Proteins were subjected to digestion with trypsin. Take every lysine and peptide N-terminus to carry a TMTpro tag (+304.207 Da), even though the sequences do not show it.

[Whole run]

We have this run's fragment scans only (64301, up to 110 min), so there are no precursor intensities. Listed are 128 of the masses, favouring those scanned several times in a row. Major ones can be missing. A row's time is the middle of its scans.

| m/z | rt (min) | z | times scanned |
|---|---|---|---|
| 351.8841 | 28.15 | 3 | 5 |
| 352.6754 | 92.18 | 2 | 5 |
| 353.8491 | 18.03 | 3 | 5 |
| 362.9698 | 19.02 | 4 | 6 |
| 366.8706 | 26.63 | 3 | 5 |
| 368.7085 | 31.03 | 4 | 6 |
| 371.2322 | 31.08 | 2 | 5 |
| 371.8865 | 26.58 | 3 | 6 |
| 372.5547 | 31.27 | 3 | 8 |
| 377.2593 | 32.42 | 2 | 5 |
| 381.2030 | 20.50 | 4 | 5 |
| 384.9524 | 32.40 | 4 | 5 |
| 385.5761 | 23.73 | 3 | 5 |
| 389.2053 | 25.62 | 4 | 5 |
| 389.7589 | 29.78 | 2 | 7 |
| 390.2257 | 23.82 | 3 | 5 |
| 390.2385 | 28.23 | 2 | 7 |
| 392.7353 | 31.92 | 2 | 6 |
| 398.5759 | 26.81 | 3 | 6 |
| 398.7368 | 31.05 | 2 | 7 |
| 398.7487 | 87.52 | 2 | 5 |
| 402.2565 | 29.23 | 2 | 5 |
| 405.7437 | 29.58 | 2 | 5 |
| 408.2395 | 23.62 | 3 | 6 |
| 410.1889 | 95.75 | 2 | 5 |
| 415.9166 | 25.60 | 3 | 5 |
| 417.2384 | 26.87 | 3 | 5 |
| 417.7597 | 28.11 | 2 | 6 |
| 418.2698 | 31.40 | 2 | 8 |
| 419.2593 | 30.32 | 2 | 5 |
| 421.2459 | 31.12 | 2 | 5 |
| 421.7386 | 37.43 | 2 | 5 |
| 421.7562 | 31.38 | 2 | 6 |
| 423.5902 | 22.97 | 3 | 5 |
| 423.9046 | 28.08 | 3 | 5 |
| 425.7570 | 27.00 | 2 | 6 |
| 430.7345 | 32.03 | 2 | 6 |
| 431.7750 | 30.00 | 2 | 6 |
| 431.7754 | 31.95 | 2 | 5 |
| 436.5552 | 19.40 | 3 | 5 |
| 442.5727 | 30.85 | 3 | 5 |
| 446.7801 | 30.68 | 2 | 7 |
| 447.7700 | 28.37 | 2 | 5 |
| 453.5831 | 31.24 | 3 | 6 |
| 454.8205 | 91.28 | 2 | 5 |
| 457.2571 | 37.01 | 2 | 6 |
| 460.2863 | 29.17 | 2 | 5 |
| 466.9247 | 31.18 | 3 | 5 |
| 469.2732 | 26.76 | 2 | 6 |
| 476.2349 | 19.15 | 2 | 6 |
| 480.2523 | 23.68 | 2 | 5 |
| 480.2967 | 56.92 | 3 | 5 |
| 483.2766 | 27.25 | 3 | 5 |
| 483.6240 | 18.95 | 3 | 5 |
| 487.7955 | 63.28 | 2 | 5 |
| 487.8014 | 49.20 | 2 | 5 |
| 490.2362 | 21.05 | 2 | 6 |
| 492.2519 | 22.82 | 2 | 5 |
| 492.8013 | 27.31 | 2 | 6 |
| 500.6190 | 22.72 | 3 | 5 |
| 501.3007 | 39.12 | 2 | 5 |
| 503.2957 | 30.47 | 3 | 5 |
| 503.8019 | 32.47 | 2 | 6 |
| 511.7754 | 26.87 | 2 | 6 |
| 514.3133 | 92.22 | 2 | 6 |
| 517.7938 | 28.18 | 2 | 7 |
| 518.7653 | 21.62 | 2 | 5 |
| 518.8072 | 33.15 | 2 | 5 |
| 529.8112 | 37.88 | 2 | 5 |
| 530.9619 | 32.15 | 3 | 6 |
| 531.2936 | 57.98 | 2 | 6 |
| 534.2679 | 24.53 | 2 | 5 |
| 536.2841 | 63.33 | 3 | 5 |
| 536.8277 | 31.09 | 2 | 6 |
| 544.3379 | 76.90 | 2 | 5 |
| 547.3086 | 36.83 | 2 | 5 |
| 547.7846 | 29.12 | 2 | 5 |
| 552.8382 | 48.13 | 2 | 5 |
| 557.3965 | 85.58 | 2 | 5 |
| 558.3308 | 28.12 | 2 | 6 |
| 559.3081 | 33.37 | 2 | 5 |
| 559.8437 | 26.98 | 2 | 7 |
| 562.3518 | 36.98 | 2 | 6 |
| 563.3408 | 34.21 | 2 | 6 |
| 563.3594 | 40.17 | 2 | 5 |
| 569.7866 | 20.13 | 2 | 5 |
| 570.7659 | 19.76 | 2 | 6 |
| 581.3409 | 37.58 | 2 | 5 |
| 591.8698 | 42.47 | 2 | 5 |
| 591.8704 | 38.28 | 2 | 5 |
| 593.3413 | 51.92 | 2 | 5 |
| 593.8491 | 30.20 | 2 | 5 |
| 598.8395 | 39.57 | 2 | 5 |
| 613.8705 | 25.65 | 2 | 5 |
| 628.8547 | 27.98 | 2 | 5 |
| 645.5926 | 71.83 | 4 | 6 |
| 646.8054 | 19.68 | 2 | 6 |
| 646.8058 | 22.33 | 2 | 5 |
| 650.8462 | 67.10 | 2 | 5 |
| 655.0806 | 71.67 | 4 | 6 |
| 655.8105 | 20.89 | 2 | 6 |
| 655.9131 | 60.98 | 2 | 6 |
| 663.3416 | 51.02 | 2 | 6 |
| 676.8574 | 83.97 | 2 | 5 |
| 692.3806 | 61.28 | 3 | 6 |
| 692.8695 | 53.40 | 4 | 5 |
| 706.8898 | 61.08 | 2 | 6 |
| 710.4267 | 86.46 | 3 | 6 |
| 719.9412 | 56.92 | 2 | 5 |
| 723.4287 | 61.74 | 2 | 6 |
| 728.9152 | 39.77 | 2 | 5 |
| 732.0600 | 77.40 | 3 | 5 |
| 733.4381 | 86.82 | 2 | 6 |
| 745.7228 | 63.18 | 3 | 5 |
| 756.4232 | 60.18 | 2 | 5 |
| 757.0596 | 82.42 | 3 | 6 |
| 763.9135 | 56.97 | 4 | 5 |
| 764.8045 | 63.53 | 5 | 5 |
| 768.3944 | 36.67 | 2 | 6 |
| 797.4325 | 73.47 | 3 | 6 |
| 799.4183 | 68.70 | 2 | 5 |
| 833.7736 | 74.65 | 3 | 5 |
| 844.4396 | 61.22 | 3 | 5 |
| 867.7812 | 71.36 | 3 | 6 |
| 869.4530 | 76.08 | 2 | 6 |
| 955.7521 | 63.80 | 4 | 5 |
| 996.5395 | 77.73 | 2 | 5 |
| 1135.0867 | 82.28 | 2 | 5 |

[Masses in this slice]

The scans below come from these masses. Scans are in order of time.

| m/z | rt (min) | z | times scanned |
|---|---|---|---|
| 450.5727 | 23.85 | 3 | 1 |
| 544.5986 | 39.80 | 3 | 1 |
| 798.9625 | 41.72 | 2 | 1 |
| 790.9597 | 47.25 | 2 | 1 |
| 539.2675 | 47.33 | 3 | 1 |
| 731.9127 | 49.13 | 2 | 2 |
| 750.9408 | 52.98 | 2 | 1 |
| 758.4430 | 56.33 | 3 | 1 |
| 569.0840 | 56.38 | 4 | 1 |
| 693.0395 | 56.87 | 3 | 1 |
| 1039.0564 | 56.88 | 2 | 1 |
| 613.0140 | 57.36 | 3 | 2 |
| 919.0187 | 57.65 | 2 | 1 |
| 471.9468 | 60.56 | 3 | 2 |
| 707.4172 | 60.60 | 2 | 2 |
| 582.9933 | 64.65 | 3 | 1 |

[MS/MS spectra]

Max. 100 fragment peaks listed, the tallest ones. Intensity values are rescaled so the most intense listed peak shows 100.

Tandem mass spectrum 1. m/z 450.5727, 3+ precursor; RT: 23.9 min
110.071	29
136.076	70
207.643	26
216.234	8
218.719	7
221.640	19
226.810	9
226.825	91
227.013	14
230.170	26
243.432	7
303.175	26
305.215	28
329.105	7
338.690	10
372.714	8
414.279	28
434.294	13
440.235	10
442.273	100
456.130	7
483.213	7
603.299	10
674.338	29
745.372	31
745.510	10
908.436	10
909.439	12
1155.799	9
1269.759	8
Marked peaks: 110.07: immonium H, 136.08: immonium Y, 221.64: b1^2+, 303.18: y2, 305.22: whole tag, 338.69: b3^2+, 414.28: a1, 440.24: y3, 442.27: b1, 603.30: y4, 674.34: y5, 745.37: y6, 908.44: y7, 909.44: y7 13C
Best candidate: HYAAYHQR, 99%

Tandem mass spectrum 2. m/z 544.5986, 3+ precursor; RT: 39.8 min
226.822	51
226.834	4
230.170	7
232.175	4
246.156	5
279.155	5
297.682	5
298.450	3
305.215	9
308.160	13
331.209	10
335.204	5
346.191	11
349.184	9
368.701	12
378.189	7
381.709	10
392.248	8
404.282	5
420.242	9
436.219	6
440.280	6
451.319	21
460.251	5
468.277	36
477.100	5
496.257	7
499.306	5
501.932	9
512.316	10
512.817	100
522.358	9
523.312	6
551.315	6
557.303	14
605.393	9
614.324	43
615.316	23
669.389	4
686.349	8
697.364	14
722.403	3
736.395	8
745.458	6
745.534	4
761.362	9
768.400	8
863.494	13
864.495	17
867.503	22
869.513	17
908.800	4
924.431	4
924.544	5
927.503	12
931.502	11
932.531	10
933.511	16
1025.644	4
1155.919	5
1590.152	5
Marked peaks: 279.16: y5^2+, 305.22: whole tag, 331.21: y3, 440.28: a1, 460.25: y4, 468.28: b1, 551.32: b2-CH4SO, 557.30: y5, 614.32: y6, 615.32: b2, 686.35: b3, 697.36: y7-CH4SO, 736.40: b4-CH4SO, 761.36: y7, 768.40: y8-CH4SO
Best candidate: YM(+15.99)ANAM(+15.99)GPEGVR, 99%

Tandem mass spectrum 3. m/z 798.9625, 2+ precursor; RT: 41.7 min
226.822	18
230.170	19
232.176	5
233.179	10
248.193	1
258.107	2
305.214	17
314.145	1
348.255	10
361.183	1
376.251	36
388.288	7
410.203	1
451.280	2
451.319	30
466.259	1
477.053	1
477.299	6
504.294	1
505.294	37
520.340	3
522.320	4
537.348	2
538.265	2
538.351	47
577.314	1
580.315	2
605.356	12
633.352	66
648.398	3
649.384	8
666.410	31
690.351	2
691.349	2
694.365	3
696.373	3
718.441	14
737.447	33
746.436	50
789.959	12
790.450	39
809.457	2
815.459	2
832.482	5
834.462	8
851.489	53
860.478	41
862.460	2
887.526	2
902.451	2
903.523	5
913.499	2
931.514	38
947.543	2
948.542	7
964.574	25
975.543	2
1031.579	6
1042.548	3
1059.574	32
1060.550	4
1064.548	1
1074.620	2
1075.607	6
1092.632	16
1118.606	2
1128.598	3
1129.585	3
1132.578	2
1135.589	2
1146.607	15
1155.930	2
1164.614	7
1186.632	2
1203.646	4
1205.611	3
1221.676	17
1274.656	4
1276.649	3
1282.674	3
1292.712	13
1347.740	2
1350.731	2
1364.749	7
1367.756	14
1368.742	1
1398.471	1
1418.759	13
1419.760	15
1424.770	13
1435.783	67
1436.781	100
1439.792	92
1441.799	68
Marked peaks: 258.11: internal EQ, 305.21: whole tag, 314.15: internal NAQ, 348.26: a1, 376.25: b1, 451.32: y1, 477.30: a2, 505.29: b2, 520.34: y2-H2O, 538.35: y2, 605.36: a3, 633.35: b3, 648.40: y3-H2O, 649.38: y3-NH3, 666.41: y3, 718.44: a4, 737.45: y4, 746.44: b4, 789.96: p-H2O^2+, 790.45: p-NH3^2+, 832.48: a5, 834.46: y5-NH3, 851.49: y5, 860.48: b5, 903.52: a6, 913.50: b6-H2O, 931.51: b6, 947.54: y6-NH3, 964.57: y6, 1031.58: a7, 1042.55: b7-NH3, 1059.57: b7, 1074.62: y7-H2O, 1075.61: y7-NH3, 1092.63: y7, 1118.61: a8, 1128.60: b8-H2O, 1129.59: b8-NH3, 1146.61: b8, 1221.68: y8
Best candidate: AEQINAQSK, 99%

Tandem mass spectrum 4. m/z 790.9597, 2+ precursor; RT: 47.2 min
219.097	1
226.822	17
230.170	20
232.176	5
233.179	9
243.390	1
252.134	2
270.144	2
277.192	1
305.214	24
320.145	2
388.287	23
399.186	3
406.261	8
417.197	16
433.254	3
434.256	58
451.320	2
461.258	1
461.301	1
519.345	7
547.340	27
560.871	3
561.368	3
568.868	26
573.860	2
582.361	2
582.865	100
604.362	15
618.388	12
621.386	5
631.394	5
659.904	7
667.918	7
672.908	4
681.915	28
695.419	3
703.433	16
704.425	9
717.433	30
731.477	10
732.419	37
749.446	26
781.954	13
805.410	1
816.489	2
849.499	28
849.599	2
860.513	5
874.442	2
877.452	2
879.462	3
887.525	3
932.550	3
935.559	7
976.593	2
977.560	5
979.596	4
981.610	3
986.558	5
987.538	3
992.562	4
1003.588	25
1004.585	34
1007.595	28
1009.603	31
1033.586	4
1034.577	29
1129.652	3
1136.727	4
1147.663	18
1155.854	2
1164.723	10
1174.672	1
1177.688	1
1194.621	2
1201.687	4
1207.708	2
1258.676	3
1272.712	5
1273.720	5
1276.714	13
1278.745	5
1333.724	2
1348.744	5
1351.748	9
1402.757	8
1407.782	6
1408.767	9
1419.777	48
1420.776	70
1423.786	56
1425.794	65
Marked peaks: 219.10: y2, 252.13: internal PTA-H2O, 270.14: internal PTA, 305.21: whole tag, 320.15: y3, 399.19: y4-H2O, 406.26: a1, 417.20: y4, 434.26: b1, 519.35: a2, 547.34: b2, 573.86: b5-H2O^2+, 582.87: b5^2+, 604.36: b3, 618.39: internal GQK, 631.39: b6^2+, 672.91: b7-H2O^2+, 681.92: b7^2+, 704.43: a4, 717.43: b8^2+, 731.48: internal IGQK, 732.42: b4, 781.95: p-H2O^2+, 849.50: y5, 977.56: y6, 1034.58: y7, 1129.65: y8-H2O, 1136.73: a5, 1147.66: y8, 1164.72: b5
Best candidate: EIGQKPTAE, 99%

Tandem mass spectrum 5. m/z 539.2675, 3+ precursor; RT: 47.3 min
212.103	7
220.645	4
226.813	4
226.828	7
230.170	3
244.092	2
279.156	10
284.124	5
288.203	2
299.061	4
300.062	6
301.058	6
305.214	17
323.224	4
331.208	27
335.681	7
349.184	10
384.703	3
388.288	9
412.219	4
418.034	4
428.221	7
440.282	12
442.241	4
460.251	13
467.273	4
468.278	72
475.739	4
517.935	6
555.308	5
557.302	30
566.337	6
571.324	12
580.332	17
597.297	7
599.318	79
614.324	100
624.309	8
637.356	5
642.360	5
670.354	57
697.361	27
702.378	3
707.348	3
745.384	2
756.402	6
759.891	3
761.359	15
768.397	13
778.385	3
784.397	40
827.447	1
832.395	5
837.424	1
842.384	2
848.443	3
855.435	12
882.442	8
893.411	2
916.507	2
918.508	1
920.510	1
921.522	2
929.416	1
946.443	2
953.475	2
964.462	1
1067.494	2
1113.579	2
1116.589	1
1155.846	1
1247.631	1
Against scan 2, the neutral mass is about 15.99 Da lighter. Shared peaks include scan 2's b1, y3, y4, y5, y5^2+, y6 and y7. Shifted by that mass: that scan's b2 to 599.32, b3 to 670.35.
Marked peaks: 279.16: y5^2+, 284.12: internal GPE, 305.21: whole tag, 331.21: y3, 440.28: a1, 442.24: y4-H2O, 460.25: y4, 468.28: b1, 517.94: p-CH4SO^3+, 557.30: y5, 571.32: a2, 597.30: y6-NH3, 599.32: b2, 614.32: y6, 642.36: a3, 670.35: b3, 697.36: y7-CH4SO, 756.40: a4, 761.36: y7, 768.40: y8-CH4SO, 784.40: b4, 832.40: y8, 837.42: b5-H2O, 855.44: b5, 882.44: y9-CH4SO, 929.42: y9-NH3, 946.44: y9, 953.48: y10-CH4SO
Best candidate: YMANAM(+15.99)GPEGVR, 99%

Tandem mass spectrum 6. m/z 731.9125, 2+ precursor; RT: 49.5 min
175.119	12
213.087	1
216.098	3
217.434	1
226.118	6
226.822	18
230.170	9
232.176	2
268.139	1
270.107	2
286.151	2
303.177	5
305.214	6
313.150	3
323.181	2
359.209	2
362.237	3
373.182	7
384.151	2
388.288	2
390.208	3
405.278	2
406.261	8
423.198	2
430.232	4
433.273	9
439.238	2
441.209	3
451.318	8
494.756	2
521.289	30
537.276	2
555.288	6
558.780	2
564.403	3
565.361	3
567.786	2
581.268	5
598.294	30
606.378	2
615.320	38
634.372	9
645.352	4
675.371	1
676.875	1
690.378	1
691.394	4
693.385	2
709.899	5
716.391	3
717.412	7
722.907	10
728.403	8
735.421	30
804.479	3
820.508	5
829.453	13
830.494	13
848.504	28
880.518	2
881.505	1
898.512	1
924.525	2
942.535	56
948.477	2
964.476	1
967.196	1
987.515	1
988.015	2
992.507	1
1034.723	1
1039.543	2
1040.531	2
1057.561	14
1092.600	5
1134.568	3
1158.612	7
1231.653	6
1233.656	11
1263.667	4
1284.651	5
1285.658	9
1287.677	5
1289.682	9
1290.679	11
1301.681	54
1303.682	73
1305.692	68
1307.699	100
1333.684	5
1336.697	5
Marked peaks: 175.12: y1, 286.15: y2-NH3, 303.18: y2, 305.21: whole tag, 313.15: internal PQS, 373.18: y3-NH3, 390.21: y3, 406.26: b1, 441.21: internal PQSQ, 521.29: b2, 598.29: y5-NH3, 606.38: a3, 615.32: y5, 634.37: b3, 717.41: b4-H2O, 722.91: p-H2O^2+, 728.40: y6, 735.42: b4, 820.51: a5, 829.45: y7, 830.49: b5-H2O, 848.50: b5, 924.53: y8-H2O, 942.54: y8, 1039.54: y9-H2O, 1040.53: y9-NH3, 1057.56: y9
Best candidate: TDITIPQSQR, 99%
Apparently also in the isolation window: QPDAM(+15.99)THPDGMQIK [z=3] - 451.32: y1, 564.40: y2, 645.35: b3, 716.39: b4, 880.52: y5, 964.48: b6, 1092.60: y7

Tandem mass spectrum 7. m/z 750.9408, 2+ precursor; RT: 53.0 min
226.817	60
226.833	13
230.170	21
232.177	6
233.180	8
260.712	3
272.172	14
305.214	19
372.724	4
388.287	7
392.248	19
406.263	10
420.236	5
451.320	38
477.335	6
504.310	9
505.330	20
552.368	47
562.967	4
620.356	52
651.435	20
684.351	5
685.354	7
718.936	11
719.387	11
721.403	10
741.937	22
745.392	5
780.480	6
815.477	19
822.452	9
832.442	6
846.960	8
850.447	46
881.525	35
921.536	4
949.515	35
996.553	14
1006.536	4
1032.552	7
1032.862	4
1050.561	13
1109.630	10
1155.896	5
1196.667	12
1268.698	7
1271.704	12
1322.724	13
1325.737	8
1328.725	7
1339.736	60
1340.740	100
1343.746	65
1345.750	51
Marked peaks: 305.21: whole tag, 392.25: b1, 451.32: y1, 477.34: a2, 505.33: b2, 552.37: y2, 620.36: b3, 651.44: y3, 721.40: b4, 741.94: p-H2O^2+, 780.48: y4, 822.45: a5, 832.44: b5-H2O, 850.45: b5, 881.53: y5, 949.52: b6, 996.55: y6, 1032.55: b7-H2O, 1050.56: b7, 1109.63: y7
Best candidate: SLDTEVTK, 99%

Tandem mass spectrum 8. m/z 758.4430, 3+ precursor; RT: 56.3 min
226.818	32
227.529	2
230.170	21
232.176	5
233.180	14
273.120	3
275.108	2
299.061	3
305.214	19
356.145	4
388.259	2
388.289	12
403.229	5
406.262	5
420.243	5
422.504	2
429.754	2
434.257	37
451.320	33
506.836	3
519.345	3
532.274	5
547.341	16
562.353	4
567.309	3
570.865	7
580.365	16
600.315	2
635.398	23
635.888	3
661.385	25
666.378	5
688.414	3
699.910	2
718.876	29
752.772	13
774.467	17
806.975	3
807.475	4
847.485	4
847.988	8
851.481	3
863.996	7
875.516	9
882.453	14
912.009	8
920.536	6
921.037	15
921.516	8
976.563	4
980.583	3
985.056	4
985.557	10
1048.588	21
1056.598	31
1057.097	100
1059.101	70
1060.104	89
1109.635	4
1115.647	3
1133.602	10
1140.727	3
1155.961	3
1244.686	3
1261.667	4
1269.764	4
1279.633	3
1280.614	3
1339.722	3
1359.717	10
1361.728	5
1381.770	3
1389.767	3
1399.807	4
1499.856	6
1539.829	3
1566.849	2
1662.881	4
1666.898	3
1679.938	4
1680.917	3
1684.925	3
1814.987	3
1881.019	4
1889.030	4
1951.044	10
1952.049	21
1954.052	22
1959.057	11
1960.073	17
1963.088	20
Marked peaks: 305.21: whole tag, 406.26: a1, 434.26: b1, 451.32: y1, 506.84: y3^2+, 519.35: a2, 547.34: b2, 562.35: y2-H2O, 570.87: y4^2+, 580.37: y2, 661.39: b3, 699.91: y6^2+, 752.77: p-NH3^3+, 774.47: b4, 806.98: y8^2+, 807.48: y8^2+ 13C, 847.49: b9^2+, 847.99: b9^2+ 13C, 864.00: y9^2+, 875.52: b5, 912.01: b10^2+, 920.54: y10^2+, 1133.60: b7, 1140.73: y4, 1261.67: b8, 1269.76: y5, 1499.86: y7
Best candidate: ELNLTEEQKEK, 99%

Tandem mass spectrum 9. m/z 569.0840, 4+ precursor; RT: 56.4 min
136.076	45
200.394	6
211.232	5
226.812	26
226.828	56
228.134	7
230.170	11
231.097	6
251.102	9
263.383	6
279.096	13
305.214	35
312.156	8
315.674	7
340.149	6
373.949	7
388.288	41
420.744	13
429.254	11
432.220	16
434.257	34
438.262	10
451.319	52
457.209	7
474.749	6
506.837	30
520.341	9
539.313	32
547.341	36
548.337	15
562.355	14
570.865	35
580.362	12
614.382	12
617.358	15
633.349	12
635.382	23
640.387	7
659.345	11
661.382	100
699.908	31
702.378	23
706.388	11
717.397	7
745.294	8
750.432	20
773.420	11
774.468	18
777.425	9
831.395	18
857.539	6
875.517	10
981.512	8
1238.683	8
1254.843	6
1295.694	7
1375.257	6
The same neutral mass as scan 8, in a different charge state and at about the same time. Shared peaks include scan 8's b3, b4, b5, y1, y2, y3^2+, y4^2+ and y6^2+.
Marked peaks: 228.13: internal LN, 231.10: internal TE, 305.21: whole tag, 434.26: b1, 451.32: y1, 506.84: y3^2+, 547.34: b2, 562.36: y2-H2O, 570.87: y4^2+, 580.36: y2, 635.38: y5^2+, 661.38: b3, 699.91: y6^2+, 750.43: y7^2+, 774.47: b4, 875.52: b5
Best candidate: ELNLTEEQKEK, 99%

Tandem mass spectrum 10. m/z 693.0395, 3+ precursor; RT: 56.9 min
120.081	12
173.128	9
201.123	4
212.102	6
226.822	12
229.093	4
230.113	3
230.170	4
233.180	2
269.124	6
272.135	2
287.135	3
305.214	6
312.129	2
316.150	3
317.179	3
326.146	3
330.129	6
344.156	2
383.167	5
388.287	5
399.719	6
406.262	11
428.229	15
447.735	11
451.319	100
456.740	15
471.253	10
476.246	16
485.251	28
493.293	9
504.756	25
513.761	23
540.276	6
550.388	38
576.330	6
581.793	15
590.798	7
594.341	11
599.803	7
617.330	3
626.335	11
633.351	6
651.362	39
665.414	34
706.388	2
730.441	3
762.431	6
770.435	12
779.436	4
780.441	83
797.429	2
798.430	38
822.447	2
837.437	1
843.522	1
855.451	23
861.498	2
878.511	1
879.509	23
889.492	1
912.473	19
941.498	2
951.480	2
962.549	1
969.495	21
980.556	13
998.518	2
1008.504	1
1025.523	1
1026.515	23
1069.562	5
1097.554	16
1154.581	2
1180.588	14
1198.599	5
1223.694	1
Marked peaks: 120.08: immonium F, 173.13: internal TV-CO, 201.12: internal TV, 212.10: internal GAT-H2O, 229.09: internal GGGG, 230.11: internal GAT, 287.14: internal GGAT, 305.21: whole tag, 316.15: internal TVD, 330.13: internal VDD, 406.26: b1, 451.32: y1, 493.29: b2, 550.39: y2, 576.33: b3-H2O, 594.34: b3, 633.35: b4-H2O, 651.36: b4, 665.41: y3, 762.43: y4-H2O, 770.44: a5, 780.44: y4, 798.43: b5, 837.44: b6-H2O, 855.45: b6, 861.50: y5-H2O, 879.51: y5, 912.47: b7, 941.50: a8, 951.48: b8-H2O, 962.55: y6-H2O, 969.50: b8, 980.56: y6, 998.52: a9, 1008.50: b9-H2O, 1026.52: b9, 1069.56: a10, 1097.55: b10, 1180.59: b11-H2O, 1198.60: b11
Best candidate: TSTGFGGGGATVDDVK, 99%

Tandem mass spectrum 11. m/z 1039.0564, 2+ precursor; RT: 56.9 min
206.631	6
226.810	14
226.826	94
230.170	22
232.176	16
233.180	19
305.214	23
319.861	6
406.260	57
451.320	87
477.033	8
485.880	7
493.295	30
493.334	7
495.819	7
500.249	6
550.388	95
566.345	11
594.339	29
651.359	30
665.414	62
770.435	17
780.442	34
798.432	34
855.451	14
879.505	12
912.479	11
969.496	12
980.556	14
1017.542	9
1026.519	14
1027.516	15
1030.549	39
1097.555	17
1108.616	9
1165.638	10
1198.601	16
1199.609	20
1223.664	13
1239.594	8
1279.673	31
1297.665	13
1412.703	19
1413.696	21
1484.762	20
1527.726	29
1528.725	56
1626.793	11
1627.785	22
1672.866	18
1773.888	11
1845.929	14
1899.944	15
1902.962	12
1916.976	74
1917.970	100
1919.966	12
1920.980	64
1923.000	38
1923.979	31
The same neutral mass as scan 10, in a different charge state and at about the same time. Recurring here: scan 10's b10, b11, y1, y2, y3, y4, y5 and y6.
Marked peaks: 305.21: whole tag, 406.26: b1, 451.32: y1, 493.30: b2, 550.39: y2, 566.35: a3, 594.34: b3, 651.36: b4, 665.41: y3, 770.44: a5, 780.44: y4, 798.43: b5, 855.45: b6, 879.51: y5, 912.48: b7, 969.50: b8, 980.56: y6, 1026.52: b9, 1027.52: b9 13C, 1030.55: p-NH3^2+, 1097.56: b10, 1108.62: y8, 1165.64: y9, 1198.60: b11, 1199.61: b11 13C, 1279.67: y11, 1297.67: b12, 1412.70: b13, 1413.70: b13 13C, 1527.73: b14, 1626.79: b15
Best candidate: TSTGFGGGGATVDDVK, 99%

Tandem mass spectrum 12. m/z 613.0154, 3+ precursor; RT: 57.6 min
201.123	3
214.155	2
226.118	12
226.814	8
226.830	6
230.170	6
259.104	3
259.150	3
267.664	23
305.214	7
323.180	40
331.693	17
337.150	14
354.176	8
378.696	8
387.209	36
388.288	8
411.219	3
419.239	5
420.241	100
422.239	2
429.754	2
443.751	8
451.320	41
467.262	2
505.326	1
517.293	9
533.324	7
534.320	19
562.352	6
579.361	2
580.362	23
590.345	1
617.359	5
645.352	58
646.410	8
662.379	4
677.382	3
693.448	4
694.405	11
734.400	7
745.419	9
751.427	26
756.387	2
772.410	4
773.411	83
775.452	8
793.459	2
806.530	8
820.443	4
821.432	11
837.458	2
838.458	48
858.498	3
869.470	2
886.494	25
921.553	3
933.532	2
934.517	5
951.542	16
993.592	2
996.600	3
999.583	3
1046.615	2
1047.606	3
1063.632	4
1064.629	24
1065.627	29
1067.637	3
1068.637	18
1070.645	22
Marked peaks: 201.12: internal IS, 226.12: internal PQ, 259.10: internal SGN, 305.21: whole tag, 354.18: internal PQQ, 411.22: y5-NH3^2+, 420.24: b1, 451.32: y1, 467.26: internal PQQI, 517.29: b2, 562.35: y2-H2O, 580.36: y2, 617.36: a3, 645.35: b3, 677.38: y3-NH3, 694.41: y3, 734.40: y4-NH3, 745.42: a4, 751.43: y4, 756.39: b4-NH3, 773.41: b4, 820.44: y5-H2O, 821.43: y5-NH3, 838.46: y5, 858.50: a5, 869.47: b5-NH3, 886.49: b5, 933.53: y6-H2O, 934.52: y6-NH3, 951.54: y6, 999.58: b6, 1046.62: y7-H2O, 1047.61: y7-NH3, 1064.63: y7, 1065.63: y7 13C
Best candidate: DPQQIISGNEK, 99%

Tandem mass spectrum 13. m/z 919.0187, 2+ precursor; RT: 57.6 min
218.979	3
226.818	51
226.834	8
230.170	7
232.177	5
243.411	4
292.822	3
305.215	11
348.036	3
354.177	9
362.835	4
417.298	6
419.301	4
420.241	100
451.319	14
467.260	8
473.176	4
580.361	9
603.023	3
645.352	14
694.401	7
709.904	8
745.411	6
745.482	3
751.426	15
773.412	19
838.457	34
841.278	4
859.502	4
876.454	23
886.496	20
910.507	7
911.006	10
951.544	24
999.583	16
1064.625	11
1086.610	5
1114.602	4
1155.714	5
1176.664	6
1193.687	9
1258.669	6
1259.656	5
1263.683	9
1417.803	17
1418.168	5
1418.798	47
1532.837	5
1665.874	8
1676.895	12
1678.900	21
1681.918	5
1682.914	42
The same neutral mass as scan 12, in a different charge state and at about the same time. The peaks in common include scan 12's b6, y1, y2, y3, y4, y5, y6 and y7.
Marked peaks: 305.22: whole tag, 354.18: internal PQQ, 420.24: b1, 451.32: y1, 467.26: internal PQQI, 580.36: y2, 645.35: b3, 694.40: y3, 745.41: a4, 751.43: y4, 773.41: b4, 838.46: y5, 886.50: b5, 910.51: p-NH3^2+, 911.01: p-NH3^2+ 13C, 951.54: y6, 999.58: b6, 1064.63: y7, 1086.61: b7, 1417.80: y10
Best candidate: DPQQIISGNEK, 99%

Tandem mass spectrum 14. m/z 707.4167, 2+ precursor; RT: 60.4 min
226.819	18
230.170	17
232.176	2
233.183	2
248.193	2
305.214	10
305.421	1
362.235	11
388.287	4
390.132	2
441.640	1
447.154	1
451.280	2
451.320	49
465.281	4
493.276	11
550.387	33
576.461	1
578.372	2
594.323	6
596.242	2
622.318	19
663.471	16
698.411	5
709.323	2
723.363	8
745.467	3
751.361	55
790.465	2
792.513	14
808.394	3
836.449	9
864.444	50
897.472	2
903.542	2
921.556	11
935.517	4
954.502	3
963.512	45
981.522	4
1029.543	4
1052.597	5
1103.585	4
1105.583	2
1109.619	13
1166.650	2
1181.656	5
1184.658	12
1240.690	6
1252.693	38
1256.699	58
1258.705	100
Marked peaks: 305.21: whole tag, 362.24: b1, 390.13: internal MEE, 451.32: y1, 465.28: a2, 493.28: b2, 550.39: y2, 594.32: a3, 622.32: b3, 663.47: y3, 698.41: p-H2O^2+, 723.36: a4, 751.36: b4, 792.51: y4, 836.45: a5, 864.44: b5, 903.54: y5-H2O, 921.56: y5, 935.52: a6, 963.51: b6, 1052.60: y6
Best candidate: GMEEIVK, 99%

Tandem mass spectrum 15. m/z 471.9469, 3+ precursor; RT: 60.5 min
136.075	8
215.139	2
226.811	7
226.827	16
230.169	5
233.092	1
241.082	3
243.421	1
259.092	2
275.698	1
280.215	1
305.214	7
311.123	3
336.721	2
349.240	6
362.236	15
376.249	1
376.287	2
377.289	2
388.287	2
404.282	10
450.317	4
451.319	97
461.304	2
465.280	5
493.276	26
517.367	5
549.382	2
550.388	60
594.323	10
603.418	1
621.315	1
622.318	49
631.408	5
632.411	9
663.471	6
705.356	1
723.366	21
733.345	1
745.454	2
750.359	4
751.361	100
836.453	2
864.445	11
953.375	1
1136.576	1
The same neutral mass as scan 14, at another charge and at about the same time. Shared peaks include scan 14's b1, b2, b3, b4, b5, y1, y2 and y3.
Marked peaks: 241.08: internal EE-H2O, 259.09: internal EE, 275.70: y2^2+, 305.21: whole tag, 362.24: b1, 451.32: y1, 465.28: a2, 493.28: b2, 550.39: y2, 594.32: a3, 622.32: b3, 663.47: y3, 723.37: a4, 733.35: b4-H2O, 751.36: b4, 836.45: a5, 864.45: b5
Best candidate: GMEEIVK, 98%

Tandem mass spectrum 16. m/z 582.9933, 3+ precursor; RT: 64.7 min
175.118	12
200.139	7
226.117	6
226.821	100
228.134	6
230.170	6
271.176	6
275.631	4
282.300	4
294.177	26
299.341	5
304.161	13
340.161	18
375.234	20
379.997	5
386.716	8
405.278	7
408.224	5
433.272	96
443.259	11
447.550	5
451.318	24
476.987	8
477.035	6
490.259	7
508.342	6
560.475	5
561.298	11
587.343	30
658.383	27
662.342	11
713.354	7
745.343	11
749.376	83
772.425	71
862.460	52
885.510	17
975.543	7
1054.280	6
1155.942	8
Marked peaks: 175.12: y1, 200.14: internal NI-CO, 226.12: internal PGA, 228.13: internal NI, 271.18: y2-NH3, 340.16: internal PGAN, 375.23: y3, 405.28: a1, 433.27: b1, 490.26: y4, 561.30: y5, 587.34: b3, 658.38: b4, 662.34: y6, 749.38: y7, 772.43: b5, 862.46: y8, 885.51: b6, 975.54: y9
Best candidate: QPGANIISTADSIR, 99%

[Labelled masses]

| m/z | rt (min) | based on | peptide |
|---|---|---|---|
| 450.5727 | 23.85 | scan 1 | HYAAYHQR |
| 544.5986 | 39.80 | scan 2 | YM(+15.99)ANAM(+15.99)GPEGVR |
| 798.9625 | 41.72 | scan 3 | AEQINAQSK |
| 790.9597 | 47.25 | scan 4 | EIGQKPTAE |
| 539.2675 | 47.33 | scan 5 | YMANAM(+15.99)GPEGVR |
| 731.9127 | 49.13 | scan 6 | TDITIPQSQR |
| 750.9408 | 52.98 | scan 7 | SLDTEVTK |
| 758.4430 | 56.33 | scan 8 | ELNLTEEQKEK |
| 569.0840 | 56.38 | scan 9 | ELNLTEEQKEK |
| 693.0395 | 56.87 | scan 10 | TSTGFGGGGATVDDVK |
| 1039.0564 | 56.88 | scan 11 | TSTGFGGGGATVDDVK |
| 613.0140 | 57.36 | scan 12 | DPQQIISGNEK |
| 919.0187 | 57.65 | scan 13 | DPQQIISGNEK |
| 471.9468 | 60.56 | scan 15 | GMEEIVK |
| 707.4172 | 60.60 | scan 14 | GMEEIVK |
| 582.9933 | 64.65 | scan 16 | QPGANIISTADSIR |